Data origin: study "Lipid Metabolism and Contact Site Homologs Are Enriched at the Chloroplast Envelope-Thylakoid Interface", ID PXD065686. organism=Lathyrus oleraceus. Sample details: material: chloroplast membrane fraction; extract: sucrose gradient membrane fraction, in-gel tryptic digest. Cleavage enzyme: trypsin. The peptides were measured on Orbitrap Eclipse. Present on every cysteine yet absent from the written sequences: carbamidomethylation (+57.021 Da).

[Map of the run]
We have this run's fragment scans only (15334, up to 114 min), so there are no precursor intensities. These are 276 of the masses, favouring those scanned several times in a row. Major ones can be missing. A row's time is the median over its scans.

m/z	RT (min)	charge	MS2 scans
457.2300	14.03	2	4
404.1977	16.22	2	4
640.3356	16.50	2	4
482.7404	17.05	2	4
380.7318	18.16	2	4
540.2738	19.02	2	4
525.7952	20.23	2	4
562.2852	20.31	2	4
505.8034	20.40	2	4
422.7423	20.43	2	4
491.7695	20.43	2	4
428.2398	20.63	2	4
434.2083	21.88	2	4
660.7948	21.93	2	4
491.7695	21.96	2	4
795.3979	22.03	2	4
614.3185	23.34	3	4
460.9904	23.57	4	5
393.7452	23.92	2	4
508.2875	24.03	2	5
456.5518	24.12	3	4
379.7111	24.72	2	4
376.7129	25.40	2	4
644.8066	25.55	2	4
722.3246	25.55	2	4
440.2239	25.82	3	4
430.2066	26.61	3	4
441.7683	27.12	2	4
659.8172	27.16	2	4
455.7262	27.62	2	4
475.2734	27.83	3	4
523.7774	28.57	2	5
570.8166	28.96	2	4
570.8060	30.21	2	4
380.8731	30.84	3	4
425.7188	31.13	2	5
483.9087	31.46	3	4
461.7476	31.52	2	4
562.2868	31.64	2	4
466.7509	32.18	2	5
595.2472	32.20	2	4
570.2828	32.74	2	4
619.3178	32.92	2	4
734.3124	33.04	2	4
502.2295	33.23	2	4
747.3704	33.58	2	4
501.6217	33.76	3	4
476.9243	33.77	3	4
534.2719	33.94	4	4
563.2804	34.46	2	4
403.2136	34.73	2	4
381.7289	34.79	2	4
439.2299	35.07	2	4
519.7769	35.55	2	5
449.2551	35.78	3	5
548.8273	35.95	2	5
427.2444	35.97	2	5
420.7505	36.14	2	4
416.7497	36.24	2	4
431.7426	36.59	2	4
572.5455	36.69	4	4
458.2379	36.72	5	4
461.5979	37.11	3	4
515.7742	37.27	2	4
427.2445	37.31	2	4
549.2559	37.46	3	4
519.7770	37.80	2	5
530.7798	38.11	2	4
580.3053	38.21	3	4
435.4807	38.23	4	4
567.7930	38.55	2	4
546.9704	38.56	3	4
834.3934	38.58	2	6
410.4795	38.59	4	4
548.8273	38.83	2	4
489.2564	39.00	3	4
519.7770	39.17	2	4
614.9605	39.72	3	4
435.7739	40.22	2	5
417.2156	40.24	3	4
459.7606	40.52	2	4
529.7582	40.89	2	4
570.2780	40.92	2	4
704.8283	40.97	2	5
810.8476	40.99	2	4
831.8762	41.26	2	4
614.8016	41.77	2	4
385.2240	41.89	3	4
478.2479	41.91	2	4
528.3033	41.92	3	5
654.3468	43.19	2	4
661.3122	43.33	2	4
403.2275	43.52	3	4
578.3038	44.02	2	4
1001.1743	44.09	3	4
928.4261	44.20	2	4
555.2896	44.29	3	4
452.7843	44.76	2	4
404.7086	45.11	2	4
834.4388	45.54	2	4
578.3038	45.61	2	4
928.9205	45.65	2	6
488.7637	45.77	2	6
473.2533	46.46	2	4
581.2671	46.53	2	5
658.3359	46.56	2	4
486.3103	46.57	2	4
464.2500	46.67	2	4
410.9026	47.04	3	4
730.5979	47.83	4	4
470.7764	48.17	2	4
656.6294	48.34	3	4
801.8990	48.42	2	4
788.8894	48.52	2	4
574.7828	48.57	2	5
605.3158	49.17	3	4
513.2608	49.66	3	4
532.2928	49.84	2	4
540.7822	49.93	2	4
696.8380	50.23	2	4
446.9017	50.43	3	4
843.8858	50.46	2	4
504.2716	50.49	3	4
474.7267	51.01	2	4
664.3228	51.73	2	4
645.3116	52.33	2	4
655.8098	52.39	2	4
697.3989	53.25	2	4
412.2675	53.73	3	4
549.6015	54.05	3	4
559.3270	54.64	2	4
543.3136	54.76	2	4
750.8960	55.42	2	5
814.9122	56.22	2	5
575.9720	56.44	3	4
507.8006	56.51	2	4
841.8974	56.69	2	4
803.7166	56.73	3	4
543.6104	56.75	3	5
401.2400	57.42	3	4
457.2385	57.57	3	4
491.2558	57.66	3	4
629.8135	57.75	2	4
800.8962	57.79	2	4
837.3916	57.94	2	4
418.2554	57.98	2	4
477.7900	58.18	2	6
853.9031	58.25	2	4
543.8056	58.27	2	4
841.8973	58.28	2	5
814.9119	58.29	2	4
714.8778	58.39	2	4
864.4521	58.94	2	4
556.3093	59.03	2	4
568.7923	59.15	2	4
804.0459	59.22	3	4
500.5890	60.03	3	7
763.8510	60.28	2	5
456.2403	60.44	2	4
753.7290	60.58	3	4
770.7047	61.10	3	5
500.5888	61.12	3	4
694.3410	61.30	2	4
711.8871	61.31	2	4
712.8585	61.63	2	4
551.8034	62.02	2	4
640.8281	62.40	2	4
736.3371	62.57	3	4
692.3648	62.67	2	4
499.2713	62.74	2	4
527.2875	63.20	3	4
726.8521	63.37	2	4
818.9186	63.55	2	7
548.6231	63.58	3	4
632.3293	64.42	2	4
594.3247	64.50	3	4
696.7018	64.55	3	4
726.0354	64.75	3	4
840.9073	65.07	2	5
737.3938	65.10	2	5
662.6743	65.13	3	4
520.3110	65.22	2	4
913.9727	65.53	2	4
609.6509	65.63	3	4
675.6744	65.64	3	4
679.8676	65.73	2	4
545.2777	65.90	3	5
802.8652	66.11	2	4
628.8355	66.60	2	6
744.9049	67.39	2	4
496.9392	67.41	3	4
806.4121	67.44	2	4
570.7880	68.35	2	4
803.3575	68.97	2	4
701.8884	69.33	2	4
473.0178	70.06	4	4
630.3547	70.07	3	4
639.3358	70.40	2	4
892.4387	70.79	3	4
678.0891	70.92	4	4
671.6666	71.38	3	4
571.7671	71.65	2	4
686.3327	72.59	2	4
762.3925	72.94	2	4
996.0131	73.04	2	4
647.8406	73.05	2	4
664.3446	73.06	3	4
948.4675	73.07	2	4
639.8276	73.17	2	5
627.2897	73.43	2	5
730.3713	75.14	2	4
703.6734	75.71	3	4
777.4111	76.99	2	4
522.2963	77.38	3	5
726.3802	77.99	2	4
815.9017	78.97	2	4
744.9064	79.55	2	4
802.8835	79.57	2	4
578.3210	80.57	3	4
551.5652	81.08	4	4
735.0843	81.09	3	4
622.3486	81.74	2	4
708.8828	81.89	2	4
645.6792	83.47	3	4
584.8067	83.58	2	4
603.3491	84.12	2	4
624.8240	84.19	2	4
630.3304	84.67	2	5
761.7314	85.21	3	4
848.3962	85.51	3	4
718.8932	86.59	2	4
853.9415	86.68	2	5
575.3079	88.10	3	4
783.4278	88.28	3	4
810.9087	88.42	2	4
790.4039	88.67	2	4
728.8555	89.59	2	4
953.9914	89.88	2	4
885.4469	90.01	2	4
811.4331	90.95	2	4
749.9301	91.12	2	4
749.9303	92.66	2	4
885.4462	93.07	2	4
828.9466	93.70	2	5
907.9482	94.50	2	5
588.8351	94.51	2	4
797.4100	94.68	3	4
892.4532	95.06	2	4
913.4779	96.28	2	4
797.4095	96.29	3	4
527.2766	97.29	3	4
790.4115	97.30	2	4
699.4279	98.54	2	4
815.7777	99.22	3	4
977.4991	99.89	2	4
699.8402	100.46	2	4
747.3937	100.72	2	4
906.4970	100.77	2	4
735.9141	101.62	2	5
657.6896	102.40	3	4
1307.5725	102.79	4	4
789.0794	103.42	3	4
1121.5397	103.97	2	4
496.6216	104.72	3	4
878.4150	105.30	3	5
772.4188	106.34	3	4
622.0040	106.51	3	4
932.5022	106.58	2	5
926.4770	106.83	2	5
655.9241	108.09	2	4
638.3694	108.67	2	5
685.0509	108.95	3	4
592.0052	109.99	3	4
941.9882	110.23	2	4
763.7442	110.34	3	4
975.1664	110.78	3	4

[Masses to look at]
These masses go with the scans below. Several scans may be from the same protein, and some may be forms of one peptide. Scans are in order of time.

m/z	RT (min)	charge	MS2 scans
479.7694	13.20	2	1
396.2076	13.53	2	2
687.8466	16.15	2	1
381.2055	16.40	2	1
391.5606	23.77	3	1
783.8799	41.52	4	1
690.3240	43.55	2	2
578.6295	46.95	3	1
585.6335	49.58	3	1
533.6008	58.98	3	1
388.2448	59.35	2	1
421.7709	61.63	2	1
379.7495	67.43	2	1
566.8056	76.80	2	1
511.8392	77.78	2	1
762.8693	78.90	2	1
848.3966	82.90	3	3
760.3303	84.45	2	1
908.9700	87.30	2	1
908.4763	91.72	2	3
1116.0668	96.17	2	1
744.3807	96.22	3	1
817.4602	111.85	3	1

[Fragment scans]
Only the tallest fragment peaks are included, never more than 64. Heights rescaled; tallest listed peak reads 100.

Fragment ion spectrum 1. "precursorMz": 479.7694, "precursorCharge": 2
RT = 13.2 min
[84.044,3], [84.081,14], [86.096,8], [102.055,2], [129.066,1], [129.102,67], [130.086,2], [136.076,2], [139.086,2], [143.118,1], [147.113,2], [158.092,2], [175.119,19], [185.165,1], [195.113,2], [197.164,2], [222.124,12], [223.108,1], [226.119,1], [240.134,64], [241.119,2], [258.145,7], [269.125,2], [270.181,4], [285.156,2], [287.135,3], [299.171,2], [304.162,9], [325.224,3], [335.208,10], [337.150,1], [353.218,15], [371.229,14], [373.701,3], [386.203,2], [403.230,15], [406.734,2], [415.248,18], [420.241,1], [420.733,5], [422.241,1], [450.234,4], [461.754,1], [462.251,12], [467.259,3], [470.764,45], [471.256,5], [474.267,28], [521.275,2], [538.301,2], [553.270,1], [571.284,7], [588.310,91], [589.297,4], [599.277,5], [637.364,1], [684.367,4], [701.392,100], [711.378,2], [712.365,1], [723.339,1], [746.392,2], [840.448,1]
Assignments: imm. E-H2O (84.044), imm. K-NH3 (84.081), imm. L/I (86.096), a1 (102.055), y1-NH3 (158.092), y1 (175.119), b2-H2O (240.134), b2-NH3 (241.119), b2 (258.145), NAV internal (285.156), y2-NH3 (287.135), INA internal (299.171), y2 (304.162), b3-H2O (353.218), b3 (371.229), y3-NH3 (386.203), y3 (403.230), y7-NH3²⁺ (406.734), y7²⁺ (415.248), b4-H2O (467.259), prec-H2O²⁺ (470.764), prec-NH3²⁺ (471.256), y4 (474.267), b5-H2O (538.301), y5-NH3 (571.284), y5 (588.310), b6-H2O (637.364), y6-NH3 (684.367), y6 (701.392)
Best match: EKINAVER
Match confidence: 99%

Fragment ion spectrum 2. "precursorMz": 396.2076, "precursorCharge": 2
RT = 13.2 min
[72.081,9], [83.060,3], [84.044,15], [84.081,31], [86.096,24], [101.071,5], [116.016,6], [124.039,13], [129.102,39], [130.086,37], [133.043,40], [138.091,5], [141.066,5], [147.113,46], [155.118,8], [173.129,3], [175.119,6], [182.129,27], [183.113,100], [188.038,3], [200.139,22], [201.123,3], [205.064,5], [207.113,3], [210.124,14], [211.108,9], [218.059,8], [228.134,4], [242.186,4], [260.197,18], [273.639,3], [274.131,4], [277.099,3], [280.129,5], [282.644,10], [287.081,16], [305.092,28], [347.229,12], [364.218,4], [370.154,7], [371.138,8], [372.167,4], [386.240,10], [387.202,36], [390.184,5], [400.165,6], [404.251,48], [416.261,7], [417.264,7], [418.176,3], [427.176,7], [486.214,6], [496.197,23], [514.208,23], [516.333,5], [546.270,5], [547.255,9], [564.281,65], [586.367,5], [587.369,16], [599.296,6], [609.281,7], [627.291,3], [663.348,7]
Assignments: imm. V (72.081), imm. Q-NH3 (84.044), imm. K-NH3 (84.081), imm. L/I (86.096), a1 (101.071), y1-H2O (129.102), y1-NH3 (130.086), imm. C(cam) (133.043), y1 (147.113), SL-CO internal (173.129), SL-H2O internal (183.113), a2 (200.139), SL internal (201.123), b2-H2O (210.124), b2-NH3 (211.108), CG internal (218.059), b2 (228.134), y2-H2O (242.186), y2 (260.197), y5-H2O²⁺ (273.639), y5-NH3²⁺ (274.131), y5²⁺ (282.644), CGS-H2O internal (287.081), CGS internal (305.092), y3 (347.229), b3-H2O (370.154), b3-NH3 (371.138), y4-H2O (386.240), prec-H2O²⁺ (387.202), y4 (404.251), CGSL internal (418.176), b4-H2O (427.176), b5-H2O (514.208), y5-H2O (546.270), y5-NH3 (547.255), y5 (564.281), b6-H2O (627.291), y6 (663.348)
Best match: QVCGSLK
Match confidence: 99%

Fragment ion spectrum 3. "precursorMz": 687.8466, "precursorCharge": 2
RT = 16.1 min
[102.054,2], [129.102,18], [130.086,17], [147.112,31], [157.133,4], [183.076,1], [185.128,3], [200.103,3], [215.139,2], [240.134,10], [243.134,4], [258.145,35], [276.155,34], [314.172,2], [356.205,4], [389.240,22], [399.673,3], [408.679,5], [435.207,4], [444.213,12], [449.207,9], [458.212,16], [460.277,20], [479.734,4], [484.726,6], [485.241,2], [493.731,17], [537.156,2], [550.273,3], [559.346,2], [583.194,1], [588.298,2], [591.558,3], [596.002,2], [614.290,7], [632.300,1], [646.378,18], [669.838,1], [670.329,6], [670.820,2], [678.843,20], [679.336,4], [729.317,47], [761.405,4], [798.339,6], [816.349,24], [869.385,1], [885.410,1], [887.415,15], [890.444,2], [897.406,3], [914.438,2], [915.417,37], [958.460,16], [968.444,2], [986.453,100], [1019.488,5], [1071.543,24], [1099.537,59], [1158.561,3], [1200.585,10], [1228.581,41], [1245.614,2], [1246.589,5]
Assignments: imm. E (102.054), y1-H2O (129.102), y1-NH3 (130.086), y1 (147.112), AL-CO internal (157.133), b2-NH3 (183.076), AL internal (185.128), b2 (200.103), LE-CO internal (215.139), LE internal (243.134), y2-H2O (258.145), y2 (276.155), ALE internal (314.172), b3 (356.205), y3 (389.240), b7-H2O²⁺ (399.673), b7²⁺ (408.679), b8-H2O²⁺ (449.207), b8²⁺ (458.212), y4 (460.277), b9-H2O²⁺ (484.726), b9²⁺ (493.731), b10²⁺ (550.273), y5 (559.346), y10²⁺ (588.298), b5 (614.290), y6 (646.378), prec-H2O²⁺ (678.843), prec-NH3²⁺ (679.336), b6 (729.317), y7 (761.405), b7-H2O (798.339), b7 (816.349), y8 (890.444), b8-H2O (897.406), b8 (915.417), a9 (958.460), b9-H2O (968.444), b9 (986.453), y9 (1019.488), a10 (1071.543), b10 (1099.537), y10-NH3 (1158.561), a11 (1200.585), b11 (1228.581)
Best match: AQREEDSVALEK
Match confidence: 99%

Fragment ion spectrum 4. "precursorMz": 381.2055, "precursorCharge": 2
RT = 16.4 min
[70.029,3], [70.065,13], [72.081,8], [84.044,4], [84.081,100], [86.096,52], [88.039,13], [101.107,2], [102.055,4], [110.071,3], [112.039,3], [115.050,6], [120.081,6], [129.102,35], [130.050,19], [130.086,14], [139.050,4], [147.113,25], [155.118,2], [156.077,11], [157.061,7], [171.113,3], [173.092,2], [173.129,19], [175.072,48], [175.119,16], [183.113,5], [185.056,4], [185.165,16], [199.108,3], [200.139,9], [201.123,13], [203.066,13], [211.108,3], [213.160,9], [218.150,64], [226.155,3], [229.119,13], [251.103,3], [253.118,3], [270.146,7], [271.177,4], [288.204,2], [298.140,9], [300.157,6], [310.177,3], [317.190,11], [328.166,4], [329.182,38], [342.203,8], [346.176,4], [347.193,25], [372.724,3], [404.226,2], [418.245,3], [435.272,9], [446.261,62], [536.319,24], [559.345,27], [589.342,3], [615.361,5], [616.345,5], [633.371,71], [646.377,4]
Assignments: imm. V (72.081), imm. E-H2O (84.044), imm. K-NH3 (84.081), imm. L/I (86.096), a1 (88.039), imm. K (101.107), imm. E (102.055), y1-H2O (129.102), y1-NH3 (130.086), y1 (147.113), a2 (175.072), b2-H2O (185.056), LV-CO internal (185.165), y2-H2O (200.139), y2-NH3 (201.123), b2 (203.066), VE-H2O internal (211.108), LV internal (213.160), y2 (218.150), VE internal (229.119), b3-H2O (298.140), VEA internal (300.157), y3-H2O (329.182), LVE internal (342.203), y3 (347.193), y4 (446.261), y5 (559.345), y6 (646.377)
Best match: DSLVEAK
Match confidence: 99%

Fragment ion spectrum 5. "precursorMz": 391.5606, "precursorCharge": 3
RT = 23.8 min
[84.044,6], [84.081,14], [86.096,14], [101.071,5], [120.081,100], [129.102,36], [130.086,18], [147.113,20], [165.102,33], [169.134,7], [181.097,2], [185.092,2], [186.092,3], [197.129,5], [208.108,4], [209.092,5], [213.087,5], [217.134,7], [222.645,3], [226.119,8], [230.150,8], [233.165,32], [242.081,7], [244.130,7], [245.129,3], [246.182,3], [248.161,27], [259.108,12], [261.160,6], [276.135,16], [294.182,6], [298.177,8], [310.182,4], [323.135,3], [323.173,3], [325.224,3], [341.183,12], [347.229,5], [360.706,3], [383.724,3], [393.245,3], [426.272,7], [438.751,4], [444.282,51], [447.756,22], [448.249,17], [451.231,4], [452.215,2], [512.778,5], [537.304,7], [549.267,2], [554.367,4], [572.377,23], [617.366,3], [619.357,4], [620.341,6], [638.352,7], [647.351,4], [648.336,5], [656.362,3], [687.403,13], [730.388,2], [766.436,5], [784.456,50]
Assignments: imm. Q-NH3 (84.044), imm. K-NH3 (84.081), imm. L/I (86.096), imm. Q (101.071), imm. F (120.081), y1-H2O (129.102), y1-NH3 (130.086), y1 (147.113), PV-CO internal (169.134), PD-CO internal (185.092), PV internal (197.129), PD internal (213.087), y4²⁺ (222.645), QP internal (226.119), y2-H2O (230.150), a2 (233.165), DK internal (244.130), y2 (248.161), b2 (261.160), FQ internal (276.135), PVT internal (298.177), KPV internal (325.224), PDK internal (341.183), y3 (347.229), y7-H2O²⁺ (383.724), y4-H2O (426.272), y4 (444.282), y8-H2O²⁺ (447.756), y8-NH3²⁺ (448.249), PDKPV internal (537.304), y5-H2O (554.367), y5 (572.377), PDKPVT internal (638.352), y6 (687.403), y7 (784.456)
Best match: LFQPDKPVTK
Match confidence: 99%

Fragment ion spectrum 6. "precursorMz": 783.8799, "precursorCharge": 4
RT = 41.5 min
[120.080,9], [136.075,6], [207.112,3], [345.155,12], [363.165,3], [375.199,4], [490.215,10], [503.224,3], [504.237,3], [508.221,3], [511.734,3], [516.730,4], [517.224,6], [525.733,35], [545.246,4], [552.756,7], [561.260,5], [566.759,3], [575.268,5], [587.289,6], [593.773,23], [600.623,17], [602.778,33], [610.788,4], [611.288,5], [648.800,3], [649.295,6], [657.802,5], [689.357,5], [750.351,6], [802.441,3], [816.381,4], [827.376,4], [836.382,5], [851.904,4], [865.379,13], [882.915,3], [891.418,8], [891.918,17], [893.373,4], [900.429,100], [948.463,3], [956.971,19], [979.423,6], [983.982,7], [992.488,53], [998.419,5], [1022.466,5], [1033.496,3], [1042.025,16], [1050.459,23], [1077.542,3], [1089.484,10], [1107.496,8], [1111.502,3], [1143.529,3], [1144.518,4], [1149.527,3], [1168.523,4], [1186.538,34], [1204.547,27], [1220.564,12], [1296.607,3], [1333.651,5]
Assignments: nothing assigned
Best match: no confident match

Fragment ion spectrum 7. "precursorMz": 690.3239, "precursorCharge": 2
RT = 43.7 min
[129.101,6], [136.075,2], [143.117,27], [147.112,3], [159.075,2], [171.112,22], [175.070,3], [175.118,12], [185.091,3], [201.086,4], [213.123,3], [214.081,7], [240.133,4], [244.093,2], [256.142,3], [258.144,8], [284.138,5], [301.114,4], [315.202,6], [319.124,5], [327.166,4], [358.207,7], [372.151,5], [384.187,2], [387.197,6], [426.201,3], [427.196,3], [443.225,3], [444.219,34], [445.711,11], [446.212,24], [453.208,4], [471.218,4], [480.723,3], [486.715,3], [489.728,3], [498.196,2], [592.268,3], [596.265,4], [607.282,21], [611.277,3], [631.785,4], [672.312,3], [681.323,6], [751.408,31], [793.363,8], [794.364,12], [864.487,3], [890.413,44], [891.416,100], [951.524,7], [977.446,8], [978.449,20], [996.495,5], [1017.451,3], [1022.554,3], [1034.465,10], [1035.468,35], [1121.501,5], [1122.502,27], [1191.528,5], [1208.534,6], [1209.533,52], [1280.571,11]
Assignments: imm. Y (136.075), a2 (143.117), b2 (171.112), y1 (175.118), b3-H2O (240.133), b3 (258.144), SSGS internal (319.124), b4-H2O (327.166), b5-H2O (384.187), y3 (387.197), y4-NH3 (427.196), y4 (444.219), y7²⁺ (445.711), y7²⁺ isotope (446.212), b6-H2O (471.218), y5 (607.282), y6 (793.363), y6 isotope (794.364), y7 (890.413), y7 isotope (891.416), y8 (977.446), y8 isotope (978.449), y9-NH3 (1017.451), y9 (1034.465), y9 isotope (1035.468), y10 (1121.501), y10 isotope (1122.502), y11 (1208.534), y11 isotope (1209.533)
Best match: VASSGSPWYGPDR via the M+1 peak
Match confidence: 90%

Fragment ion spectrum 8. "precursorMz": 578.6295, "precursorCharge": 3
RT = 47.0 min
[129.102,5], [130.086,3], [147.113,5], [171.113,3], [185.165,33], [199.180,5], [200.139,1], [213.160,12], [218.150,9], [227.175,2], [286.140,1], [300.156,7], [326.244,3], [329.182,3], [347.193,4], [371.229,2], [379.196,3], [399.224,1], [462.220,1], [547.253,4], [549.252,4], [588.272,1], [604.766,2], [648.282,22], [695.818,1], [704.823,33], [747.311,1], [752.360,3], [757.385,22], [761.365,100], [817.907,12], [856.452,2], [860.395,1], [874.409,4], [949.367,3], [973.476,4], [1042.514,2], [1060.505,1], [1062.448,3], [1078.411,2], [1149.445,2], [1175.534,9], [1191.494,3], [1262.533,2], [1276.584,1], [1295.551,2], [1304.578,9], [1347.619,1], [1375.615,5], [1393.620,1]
Assignments: y1-H2O (129.102), y1-NH3 (130.086), y1 (147.113), a2 (185.165), IL-CO internal (199.180), y2-H2O (200.139), b2 (213.160), y2 (218.150), IL internal (227.175), b3 (326.244), y3-H2O (329.182), y3 (347.193), y4 (462.220), y9²⁺ (547.253), y5 (549.252), y10²⁺ (604.766), y11²⁺ (648.282), y12-H2O²⁺ (695.818), y12²⁺ (704.823), y13-H2O²⁺ (752.360), y13²⁺ (761.365), y14²⁺ (817.907), y10-NH3 (1191.494), y11 (1295.551)
Best match: VILLSDRCEVSDEAK
Match confidence: 99%
Further peaks fit a co-eluting peptide: LGEVPENLER/2 at m/z 578.30, with b2 (171.113), b3 (300.156), b4 (399.224), y6 (757.385), y7 (856.452), y9 (1042.514)

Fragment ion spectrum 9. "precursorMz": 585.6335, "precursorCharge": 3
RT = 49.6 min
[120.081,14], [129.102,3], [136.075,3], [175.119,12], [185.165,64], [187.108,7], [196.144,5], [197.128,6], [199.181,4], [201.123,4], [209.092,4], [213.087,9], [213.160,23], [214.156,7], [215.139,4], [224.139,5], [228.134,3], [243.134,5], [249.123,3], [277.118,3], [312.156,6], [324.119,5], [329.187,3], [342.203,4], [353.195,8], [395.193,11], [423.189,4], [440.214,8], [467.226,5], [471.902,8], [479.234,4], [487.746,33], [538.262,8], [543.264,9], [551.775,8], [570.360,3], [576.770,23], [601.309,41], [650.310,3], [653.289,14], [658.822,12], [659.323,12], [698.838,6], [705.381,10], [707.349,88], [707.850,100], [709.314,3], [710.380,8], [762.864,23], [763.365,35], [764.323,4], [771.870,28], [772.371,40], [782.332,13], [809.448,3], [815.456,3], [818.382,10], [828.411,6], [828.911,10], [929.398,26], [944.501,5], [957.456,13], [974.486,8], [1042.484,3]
Assignments: y1 (175.119), a2 (185.165), PD internal (213.087), b2 (213.160), IE-CO internal (215.139), VQ internal (228.134), IE internal (243.134), PDV internal (312.156), b3 (342.203), y5²⁺ (353.195), PDVQ internal (440.214), y12³⁺ (471.902), y8-NH3²⁺ (479.234), y8²⁺ (487.746), y9-NH3²⁺ (543.264), y9²⁺ (551.775), y10²⁺ (601.309), y11-NH3²⁺ (650.310), y11²⁺ (658.822), y11²⁺ isotope (659.323), y12-NH3²⁺ (698.838), y5 (705.381), y12²⁺ (707.349), y12²⁺ isotope (707.850), y13-H2O²⁺ (762.864), y13-H2O²⁺ isotope (763.365), y13²⁺ (771.870), y13²⁺ isotope (772.371), y14²⁺ (828.411), y14²⁺ isotope (828.911), y8-NH3 (957.456), y8 (974.486)
Best match: VIEPDVQPGDLCTRR
Match confidence: 99%
Further peaks fit a co-eluting peptide: QLFEDAYER/2 at m/z 585.77, with y3 (467.226), y4 (538.262), y5 (653.289), y6 (782.332), y7 (929.398), y8 (1042.484)

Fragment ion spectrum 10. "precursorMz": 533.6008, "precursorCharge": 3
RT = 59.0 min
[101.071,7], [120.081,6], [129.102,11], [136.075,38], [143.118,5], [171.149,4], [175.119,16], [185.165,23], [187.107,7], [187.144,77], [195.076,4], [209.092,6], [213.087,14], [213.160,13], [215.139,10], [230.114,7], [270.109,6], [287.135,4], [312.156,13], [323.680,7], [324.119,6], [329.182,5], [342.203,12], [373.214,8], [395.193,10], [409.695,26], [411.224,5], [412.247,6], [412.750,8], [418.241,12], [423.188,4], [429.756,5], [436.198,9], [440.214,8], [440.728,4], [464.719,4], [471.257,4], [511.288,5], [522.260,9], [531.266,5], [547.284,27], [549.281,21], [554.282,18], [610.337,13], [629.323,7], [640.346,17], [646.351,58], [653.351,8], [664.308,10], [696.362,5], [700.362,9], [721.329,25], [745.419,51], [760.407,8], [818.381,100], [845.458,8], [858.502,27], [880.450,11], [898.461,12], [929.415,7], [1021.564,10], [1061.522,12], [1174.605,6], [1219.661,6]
Relative to scan 9, this peptide measures about 156.10 Da lighter. Recurring here: scan 9's b2, b3 and y1. Moved by the same mass, divided by the ion's charge: scan 9's y5 to 549.281 (y4 here), y8 to 818.381 (y7 here), y8²⁺ to 409.695 (y7²⁺ here).
Assignments: imm. Q (101.071), y1 (175.119), a2 (185.165), b2 (213.160), PGD internal (270.109), PDV internal (312.156), b3 (342.203), y7²⁺ (409.695), y3 (436.198), PDVQ internal (440.214), y8-H2O²⁺ (464.719), y4-H2O (531.266), y4 (549.281), b5 (554.282), b6 (653.351), y5 (664.308), y6 (721.329), y7 (818.381), y8-NH3 (929.415)
Best match: VIEPDVQPGDLCTR
Match confidence: 99%
Further peaks fit a co-eluting peptide: TLTQGLKGDPTYLVVEKDR/4 at m/z 534.04, with b2 (215.139), y3 (418.241), y4 (547.284), y5 (646.351), y6 (745.419), y7 (858.502), y8 (1021.564), y10 (1219.661)

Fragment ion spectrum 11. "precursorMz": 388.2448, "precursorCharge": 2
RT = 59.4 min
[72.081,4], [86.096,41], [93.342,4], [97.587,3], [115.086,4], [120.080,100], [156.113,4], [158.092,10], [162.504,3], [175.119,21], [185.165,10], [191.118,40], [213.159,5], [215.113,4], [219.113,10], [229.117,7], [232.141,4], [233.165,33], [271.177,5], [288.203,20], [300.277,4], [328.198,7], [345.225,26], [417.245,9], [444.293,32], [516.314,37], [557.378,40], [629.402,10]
Assignments: imm. V (72.081), imm. L/I (86.096), imm. F (120.080), y1-NH3 (158.092), y1 (175.119), LV-CO internal (185.165), a2 (191.118), LV internal (213.159), y2-NH3 (215.113), b2 (219.113), y2 (232.141), y3-NH3 (328.198), y3 (345.225), y4 (444.293), y5 (557.378)
Best match: AFLVIGR
Match confidence: 99%

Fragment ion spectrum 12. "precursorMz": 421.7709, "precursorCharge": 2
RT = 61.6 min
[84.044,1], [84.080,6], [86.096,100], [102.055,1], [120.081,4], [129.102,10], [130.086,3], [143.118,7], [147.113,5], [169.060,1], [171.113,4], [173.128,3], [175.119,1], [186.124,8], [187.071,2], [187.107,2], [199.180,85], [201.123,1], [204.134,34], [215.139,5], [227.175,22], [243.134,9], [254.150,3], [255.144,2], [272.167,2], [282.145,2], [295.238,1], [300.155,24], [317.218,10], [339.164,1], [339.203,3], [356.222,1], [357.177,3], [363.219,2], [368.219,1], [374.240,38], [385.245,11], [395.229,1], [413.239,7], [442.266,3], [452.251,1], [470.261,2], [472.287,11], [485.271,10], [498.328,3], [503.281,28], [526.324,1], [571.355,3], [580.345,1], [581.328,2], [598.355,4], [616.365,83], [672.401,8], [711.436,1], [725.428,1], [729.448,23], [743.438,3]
Assignments: imm. E-H2O (84.044), imm. K-NH3 (84.080), imm. L/I (86.096), imm. E (102.055), y1-H2O (129.102), y1-NH3 (130.086), GL-CO internal (143.118), y1 (147.113), EG-H2O internal (169.060), GL internal (171.113), y2-H2O (186.124), EG internal (187.071), y2-NH3 (187.107), a2 (199.180), y2 (204.134), LE-CO internal (215.139), b2 (227.175), LE internal (243.134), LEG-H2O internal (282.145), LEG internal (300.155), y3 (317.218), y7-H2O²⁺ (356.222), EGLG internal (357.177), y4 (374.240), LLEG internal (413.239), y5-H2O (485.271), a5 (498.328), y5 (503.281), b5 (526.324), y6-H2O (598.355), y6 (616.365), y7-H2O (711.436), y7 (729.448)
Best match: LLLEGLGK
Match confidence: 99%

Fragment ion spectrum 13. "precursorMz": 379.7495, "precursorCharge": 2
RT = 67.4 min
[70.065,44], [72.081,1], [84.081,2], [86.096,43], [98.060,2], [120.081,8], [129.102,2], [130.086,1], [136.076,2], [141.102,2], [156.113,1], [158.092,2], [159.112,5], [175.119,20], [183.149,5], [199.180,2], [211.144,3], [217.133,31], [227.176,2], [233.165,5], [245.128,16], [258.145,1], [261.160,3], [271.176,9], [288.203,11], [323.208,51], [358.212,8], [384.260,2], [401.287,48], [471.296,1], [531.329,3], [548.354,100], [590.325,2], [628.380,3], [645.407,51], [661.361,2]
Assignments: nothing assigned
Best match: unidentified

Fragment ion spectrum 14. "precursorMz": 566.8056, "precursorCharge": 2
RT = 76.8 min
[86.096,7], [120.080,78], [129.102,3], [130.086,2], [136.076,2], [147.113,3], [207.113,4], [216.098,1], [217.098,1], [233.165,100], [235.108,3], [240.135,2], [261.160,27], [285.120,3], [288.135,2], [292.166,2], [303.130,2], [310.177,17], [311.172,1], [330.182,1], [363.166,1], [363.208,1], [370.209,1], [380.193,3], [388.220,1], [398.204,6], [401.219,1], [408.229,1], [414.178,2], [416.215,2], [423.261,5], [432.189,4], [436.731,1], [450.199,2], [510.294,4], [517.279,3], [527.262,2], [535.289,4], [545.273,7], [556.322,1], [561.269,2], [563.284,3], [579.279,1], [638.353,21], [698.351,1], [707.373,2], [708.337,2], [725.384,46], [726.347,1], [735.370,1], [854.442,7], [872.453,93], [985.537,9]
Assignments: imm. L/I (86.096), imm. F (120.080), y1-H2O (129.102), y1-NH3 (130.086), imm. Y (136.076), y1 (147.113), FS-CO internal (207.113), SAG internal (216.098), FS-H2O internal (217.098), a2 (233.165), FS internal (235.108), b2 (261.160), y2-H2O (292.166), SAGS internal (303.130), y2 (310.177), FSAG internal (363.166), b3 (408.229), y3 (423.261), y8²⁺ (436.731), y4 (510.294), y6 (638.353), y7-H2O (707.373), y7 (725.384), y8-H2O (854.442), y8 (872.453), y9 (985.537)
Best match: FLFSAGSIYK
Match confidence: 99%

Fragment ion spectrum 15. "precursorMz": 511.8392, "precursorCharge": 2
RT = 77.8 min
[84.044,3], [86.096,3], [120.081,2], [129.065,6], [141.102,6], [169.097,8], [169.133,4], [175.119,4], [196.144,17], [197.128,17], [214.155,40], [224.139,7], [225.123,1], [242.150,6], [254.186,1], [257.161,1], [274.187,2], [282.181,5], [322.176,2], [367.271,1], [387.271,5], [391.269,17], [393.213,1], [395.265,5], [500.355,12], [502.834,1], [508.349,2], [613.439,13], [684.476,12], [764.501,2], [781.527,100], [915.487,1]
Assignments: imm. Q-NH3 (84.044), imm. L/I (86.096), PA-CO internal (141.102), PA internal (169.097), y1 (175.119), a2 (214.155), b2-H2O (224.139), b2-NH3 (225.123), b2 (242.150), y2-NH3 (257.161), y2 (274.187), IPA internal (282.181), b3-NH3 (322.176), y3 (387.271), y7²⁺ (391.269), b4-NH3 (393.213), IPAI internal (395.265), y4 (500.355), prec-H2O²⁺ (502.834), PAILI internal (508.349), y5 (613.439), y6 (684.476), y7-NH3 (764.501), y7 (781.527)
Best match: QIPAILIVR
Match confidence: 99%

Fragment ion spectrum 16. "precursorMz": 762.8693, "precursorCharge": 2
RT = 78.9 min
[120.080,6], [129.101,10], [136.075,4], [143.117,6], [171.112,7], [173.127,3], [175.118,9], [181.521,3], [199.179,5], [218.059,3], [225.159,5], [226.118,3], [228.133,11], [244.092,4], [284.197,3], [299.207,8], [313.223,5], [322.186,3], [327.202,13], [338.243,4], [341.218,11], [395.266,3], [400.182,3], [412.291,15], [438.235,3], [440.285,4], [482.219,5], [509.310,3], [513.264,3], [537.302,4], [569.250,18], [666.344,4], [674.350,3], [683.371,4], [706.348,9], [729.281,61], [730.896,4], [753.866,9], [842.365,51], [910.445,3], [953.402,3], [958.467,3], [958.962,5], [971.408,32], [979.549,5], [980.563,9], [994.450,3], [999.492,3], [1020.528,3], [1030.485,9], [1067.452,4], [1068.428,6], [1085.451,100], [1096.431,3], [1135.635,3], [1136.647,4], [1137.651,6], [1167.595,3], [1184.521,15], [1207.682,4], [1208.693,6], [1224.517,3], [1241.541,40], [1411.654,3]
Assignments: imm. F (120.080), a2 (143.117), b2 (171.112), y1 (175.118), GLG internal (228.133), NE internal (244.092), b3 (284.197), a4 (313.223), y2 (322.186), GLGV internal (327.202), b4 (341.218), GVNE internal (400.182), a5 (412.291), b5 (440.285), y3 (482.219), b6-NH3 (537.302), y4 (569.250), b7-NH3 (666.344), b7 (683.371), y5 (729.281), prec-H2O²⁺ (753.866), y6 (842.365), y7-H2O (953.402), y7 (971.408), y8-NH3 (1068.428), y8 (1085.451), y9 (1184.521), y10-NH3 (1224.517), y10 (1241.541), y12 (1411.654)
Best match: LGLGVNEICSCFR
Match confidence: 99%

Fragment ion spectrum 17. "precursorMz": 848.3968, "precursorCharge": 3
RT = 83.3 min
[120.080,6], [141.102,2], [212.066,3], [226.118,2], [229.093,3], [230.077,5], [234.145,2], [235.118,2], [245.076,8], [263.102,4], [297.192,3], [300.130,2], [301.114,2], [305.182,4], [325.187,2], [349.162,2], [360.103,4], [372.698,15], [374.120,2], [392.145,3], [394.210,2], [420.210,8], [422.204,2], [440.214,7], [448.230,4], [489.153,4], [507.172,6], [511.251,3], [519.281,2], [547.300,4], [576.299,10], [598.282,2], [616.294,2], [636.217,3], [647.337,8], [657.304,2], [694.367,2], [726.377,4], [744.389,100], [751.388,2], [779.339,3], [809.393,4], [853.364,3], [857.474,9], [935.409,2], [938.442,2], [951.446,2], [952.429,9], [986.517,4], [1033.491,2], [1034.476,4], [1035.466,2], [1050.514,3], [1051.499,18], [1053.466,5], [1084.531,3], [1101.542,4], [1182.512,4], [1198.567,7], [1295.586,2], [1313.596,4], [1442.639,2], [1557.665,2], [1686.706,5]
Assignments: imm. F (120.080), b2-NH3 (212.066), PAG internal (226.118), b2 (229.093), y2 (234.145), PH internal (235.118), DE internal (245.076), FD internal (263.102), b3 (300.130), y3 (305.182), PAGV internal (325.187), PHN internal (349.162), DED internal (360.103), y8²⁺ (372.698), EDE internal (374.120), FDE internal (392.145), y4 (420.210), PAGVD internal (440.214), PHNV internal (448.230), FDED internal (507.172), PAGVDA internal (511.251), y5 (519.281), PHNVV internal (547.300), y6 (576.299), y7 (647.337), PHNVVF internal (694.367), y8-H2O (726.377), y8 (744.389), y9 (857.474), b9 (951.446), y10 (986.517), b10-NH3 (1033.491), b10 (1050.514), y11 (1101.542), b12-NH3 (1295.586)
Best match: NNAGFPHNVVFDEDEIPAGVDASK via the M+1 peak
Match confidence: 90%

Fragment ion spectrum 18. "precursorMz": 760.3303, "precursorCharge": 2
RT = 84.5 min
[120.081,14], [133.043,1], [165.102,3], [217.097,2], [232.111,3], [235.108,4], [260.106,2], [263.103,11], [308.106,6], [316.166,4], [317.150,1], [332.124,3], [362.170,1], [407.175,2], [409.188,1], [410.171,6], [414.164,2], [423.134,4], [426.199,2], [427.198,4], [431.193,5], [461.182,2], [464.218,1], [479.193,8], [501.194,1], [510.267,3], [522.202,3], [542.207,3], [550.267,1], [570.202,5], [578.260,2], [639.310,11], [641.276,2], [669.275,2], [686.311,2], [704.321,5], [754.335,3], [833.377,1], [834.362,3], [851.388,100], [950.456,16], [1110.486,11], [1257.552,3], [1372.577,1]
Assignments: imm. F (120.081), imm. C(cam) (133.043), CV-CO internal (232.111), a2 (235.108), CV internal (260.106), b2 (263.103), FC internal (308.106), FCV internal (407.175), b3 (410.171), DFC internal (423.134), y7²⁺ (426.199), y4 (510.267), DFCV internal (522.202), a4 (542.207), b4 (570.202), y5 (639.310), a5 (641.276), b5 (669.275), PDETSR internal (686.311), y6 (754.335), y7-H2O (833.377), y7-NH3 (834.362), y7 (851.388), y8 (950.456), y9 (1110.486), y10 (1257.552), y11 (1372.577)
Best match: FDFCVPDETSRF
Match confidence: 99%

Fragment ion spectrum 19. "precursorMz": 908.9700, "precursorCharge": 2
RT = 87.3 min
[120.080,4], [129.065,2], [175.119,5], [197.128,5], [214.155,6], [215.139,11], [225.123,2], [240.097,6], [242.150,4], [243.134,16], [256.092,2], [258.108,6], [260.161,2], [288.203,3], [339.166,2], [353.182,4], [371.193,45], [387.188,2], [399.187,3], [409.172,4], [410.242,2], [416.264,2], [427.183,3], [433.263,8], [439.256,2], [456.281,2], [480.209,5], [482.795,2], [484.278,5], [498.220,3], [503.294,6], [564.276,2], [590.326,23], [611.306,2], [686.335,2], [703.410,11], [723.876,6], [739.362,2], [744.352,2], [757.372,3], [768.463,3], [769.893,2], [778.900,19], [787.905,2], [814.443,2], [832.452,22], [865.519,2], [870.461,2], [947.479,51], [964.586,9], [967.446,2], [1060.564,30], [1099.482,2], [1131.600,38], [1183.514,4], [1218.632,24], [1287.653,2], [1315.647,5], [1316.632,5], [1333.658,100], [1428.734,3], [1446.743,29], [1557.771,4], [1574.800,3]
Assignments: y1 (175.119), QL-CO internal (214.155), a2 (215.139), b2-H2O (225.123), EQ-H2O internal (240.097), QL internal (242.150), b2 (243.134), EQ internal (258.108), y2 (288.203), b3-H2O (353.182), b3 (371.193), LN(+0.98)SA internal (387.188), y3 (416.264), a4 (456.281), b4 (484.278), y4 (503.294), y5 (590.326), b6 (686.335), y6 (703.410), y13²⁺ (723.876), b7-H2O (739.362), b7 (757.372), y14-H2O²⁺ (778.900), y14²⁺ (787.905), y7-H2O (814.443), y7 (832.452), b8 (870.461), y8 (947.479), y9 (1060.564), y10 (1131.600), y11 (1218.632), y12-H2O (1315.647), y12-NH3 (1316.632), y12 (1333.658), y13-H2O (1428.734), y13 (1446.743), y14-NH3 (1557.771), y14 (1574.800)
Best match: IEQLN(+0.98)SAIDEISSQLR
Match confidence: 99%

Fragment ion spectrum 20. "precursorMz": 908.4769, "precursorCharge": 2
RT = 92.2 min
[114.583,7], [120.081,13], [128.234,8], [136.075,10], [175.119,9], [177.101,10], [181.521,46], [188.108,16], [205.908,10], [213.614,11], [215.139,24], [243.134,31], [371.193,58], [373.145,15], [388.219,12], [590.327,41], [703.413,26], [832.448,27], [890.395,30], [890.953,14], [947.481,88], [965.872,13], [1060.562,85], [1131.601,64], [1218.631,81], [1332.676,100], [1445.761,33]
Relative to scan 19, the neutral mass is about 0.99 Da lighter. Shared peaks include that scan's y1, y5, y6, y7, y8, y9, y10 and y11. Moved by the same mass: scan 19's y12 to 1332.676, y13 to 1445.761.
Assignments: y1 (175.119), a2 (215.139), b2 (243.134), b3 (371.193), y5 (590.327), y6 (703.413), y7 (832.448), y8 (947.481), y9 (1060.562), y10 (1131.601), y11 (1218.631), y12 (1332.676), y13 (1445.761)
Best match: IEQLNSAIDEISSQLR
Match confidence: 99%

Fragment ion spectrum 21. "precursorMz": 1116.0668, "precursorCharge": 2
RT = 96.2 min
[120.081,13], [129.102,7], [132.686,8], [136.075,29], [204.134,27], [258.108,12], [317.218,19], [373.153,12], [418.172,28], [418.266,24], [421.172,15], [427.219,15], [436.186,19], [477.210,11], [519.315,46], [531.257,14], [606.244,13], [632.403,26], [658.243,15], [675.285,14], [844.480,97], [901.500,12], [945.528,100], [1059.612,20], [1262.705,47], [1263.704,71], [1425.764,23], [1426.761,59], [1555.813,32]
Assignments: imm. F (120.081), y1-H2O (129.102), imm. Y (136.075), y2 (204.134), QE internal (258.108), y3 (317.218), y4 (418.266), QEY internal (421.172), ITPD internal (427.219), y5 (519.315), b6-H2O (531.257), y6 (632.403), y8 (844.480), y9 (945.528), y12 (1262.705), y12 isotope (1263.704), y13 (1425.764)
Best match: LSYGGAQEYFGITPDITTLGK
Match confidence: 90%

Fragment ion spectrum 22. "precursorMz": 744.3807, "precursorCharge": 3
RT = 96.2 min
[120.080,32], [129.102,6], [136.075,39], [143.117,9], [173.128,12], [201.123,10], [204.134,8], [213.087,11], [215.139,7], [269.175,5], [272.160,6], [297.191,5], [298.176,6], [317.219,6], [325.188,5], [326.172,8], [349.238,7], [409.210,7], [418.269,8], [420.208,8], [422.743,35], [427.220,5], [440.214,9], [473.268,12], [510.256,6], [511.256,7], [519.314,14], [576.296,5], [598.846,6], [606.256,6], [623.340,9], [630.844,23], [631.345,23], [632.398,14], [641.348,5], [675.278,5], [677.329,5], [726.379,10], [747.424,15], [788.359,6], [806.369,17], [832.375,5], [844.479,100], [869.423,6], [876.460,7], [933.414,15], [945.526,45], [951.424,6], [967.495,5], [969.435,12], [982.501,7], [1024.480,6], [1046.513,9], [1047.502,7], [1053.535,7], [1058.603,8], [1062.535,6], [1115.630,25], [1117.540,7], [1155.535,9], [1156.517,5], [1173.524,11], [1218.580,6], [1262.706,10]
The same neutral mass as scan 21, at another charge and at about the same time. Recurring here: that scan's y2, y3, y4, y5, y6, y8, y9 and y12.
Assignments: imm. F (120.080), y1-H2O (129.102), imm. Y (136.075), a2 (173.128), b2 (201.123), y2 (204.134), PD internal (213.087), IT internal (215.139), GIT internal (272.160), y3 (317.219), PDI internal (326.172), y4 (418.269), y8²⁺ (422.743), ITPD internal (427.220), y9²⁺ (473.268), y5 (519.314), y12-NH3²⁺ (623.340), y6 (632.398), PDITTL internal (641.348), b7 (677.329), y7 (747.424), b8-H2O (788.359), b8 (806.369), y8 (844.479), y9 (945.526), b9-H2O (951.424), b9 (969.435), y10 (1058.603), y11 (1115.630), b11 (1173.524), y12 (1262.706)
Best match: LSYGGAQEYFGITPDITTLGK
Match confidence: 99%

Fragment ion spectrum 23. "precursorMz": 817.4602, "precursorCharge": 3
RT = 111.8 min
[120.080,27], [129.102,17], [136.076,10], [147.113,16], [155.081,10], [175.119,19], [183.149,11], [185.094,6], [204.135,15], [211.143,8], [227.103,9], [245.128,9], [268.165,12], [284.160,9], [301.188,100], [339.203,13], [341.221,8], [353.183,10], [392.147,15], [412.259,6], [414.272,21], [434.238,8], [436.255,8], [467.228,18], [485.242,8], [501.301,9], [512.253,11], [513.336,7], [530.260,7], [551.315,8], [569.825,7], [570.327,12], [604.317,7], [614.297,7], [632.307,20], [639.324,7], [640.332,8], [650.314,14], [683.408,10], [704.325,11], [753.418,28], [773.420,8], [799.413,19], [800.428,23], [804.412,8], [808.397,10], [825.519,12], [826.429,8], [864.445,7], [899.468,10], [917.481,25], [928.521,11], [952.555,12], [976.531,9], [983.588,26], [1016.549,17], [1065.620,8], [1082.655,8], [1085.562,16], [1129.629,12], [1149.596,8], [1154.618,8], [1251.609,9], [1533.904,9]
Assignments: imm. F (120.080), y1-H2O (129.102), y1 (147.113), PG internal (155.081), IP-CO internal (183.149), PS internal (185.094), y2 (204.135), IP internal (211.143), PGI internal (268.165), y3-NH3 (284.160), y3 (301.188), APGI internal (339.203), PAPS internal (353.183), y4 (414.272), PGIPA internal (436.255), y5 (513.336), PAPSVV internal (551.315), b7-H2O (632.307), b7 (650.314), y14²⁺ (683.408), y8 (825.519), b10-H2O (899.468), b10 (917.481), y10 (983.588), y11-NH3 (1065.620), y11 (1082.655), b12 (1085.562), y16 (1533.904)
Best match: SGSLFSAPGIPAPSVVSAALQVIPGK
Match confidence: 90%

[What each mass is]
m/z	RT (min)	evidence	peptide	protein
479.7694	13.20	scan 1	EKINAVER	SLH domain-containing protein (A0A9D5BIE7)
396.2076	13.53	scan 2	QVCGSLK	ATPA
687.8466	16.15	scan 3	AQREEDSVALEK	SLH domain-containing protein (A0A9D5BIE7)
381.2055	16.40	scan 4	DSLVEAK	PGAAIR
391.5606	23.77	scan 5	LFQPDKPVTK	SLH domain-containing protein (A0A9D5BIE7)
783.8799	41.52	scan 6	unlabelled	-
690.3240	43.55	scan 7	VASSGSPWYGPDR via the M+1 peak	AB80 (or a close relative)
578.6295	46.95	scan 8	VILLSDRCEVSDEAK	Plastid division regulator MinE (A0A9D5BC48)
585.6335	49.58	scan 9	VIEPDVQPGDLCTRR	SLH domain-containing protein (A0A9D5BIE7)
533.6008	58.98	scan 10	VIEPDVQPGDLCTR	SLH domain-containing protein (A0A9D5BIE7)
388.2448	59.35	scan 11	AFLVIGR	Uncharacterized protein (A0A9D5B382)
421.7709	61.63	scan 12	LLLEGLGK	Uncharacterized protein (A0A9D5B382)
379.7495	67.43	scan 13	unlabelled	-
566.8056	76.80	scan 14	FLFSAGSIYK	Uncharacterized protein (A0A9D5GXH4)
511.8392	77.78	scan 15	QIPAILIVR	Uncharacterized protein (A0A9D5B382)
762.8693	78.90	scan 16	LGLGVNEICSCFR	Uncharacterized protein (A0A9D5B382)
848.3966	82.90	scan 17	NNAGFPHNVVFDEDEIPAGVDASK via the M+1 peak	PETE
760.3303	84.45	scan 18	FDFCVPDETSRF	Plastid division regulator MinE (A0A9D5BC48)
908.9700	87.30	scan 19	IEQLN(+0.98)SAIDEISSQLR	glyceraldehyde-3-phosphate dehydrogenase (NADP(+)) (phosphorylating) (A0A9D4WKT7)
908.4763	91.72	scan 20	IEQLNSAIDEISSQLR	glyceraldehyde-3-phosphate dehydrogenase (NADP(+)) (phosphorylating) (A0A9D4WKT7)
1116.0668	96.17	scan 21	LSYGGAQEYFGITPDITTLGK	glutamate-1-semialdehyde 2,1-aminomutase (A0A9D4WIQ7)
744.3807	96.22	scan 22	LSYGGAQEYFGITPDITTLGK	glutamate-1-semialdehyde 2,1-aminomutase (A0A9D4WIQ7)
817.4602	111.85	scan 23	SGSLFSAPGIPAPSVVSAALQVIPGK	SLH domain-containing protein (A0A9D5BIE7)

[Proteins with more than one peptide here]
- Scans 1, 3, 5, 9, 10 and 23: 6 peptides of SLH domain-containing protein (KIW84_012805, A0A9D5BIE7). These scans cover residues 428-453, 476-490, 641-650, 710-717 and 731-742 of its 983 residues.
- Scans 8 and 18: 2 peptides of Plastid division regulator MinE (KIW84_023729, A0A9D5BC48). These scans cover residues 130-144 and 222-233 of its 233 residues.
- Scans 11, 12, 15 and 16: 4 peptides of Uncharacterized protein (KIW84_020886, A0A9D5B382). These scans cover residues 288-295, 297-303, 307-319 and 473-481 of its 578 residues.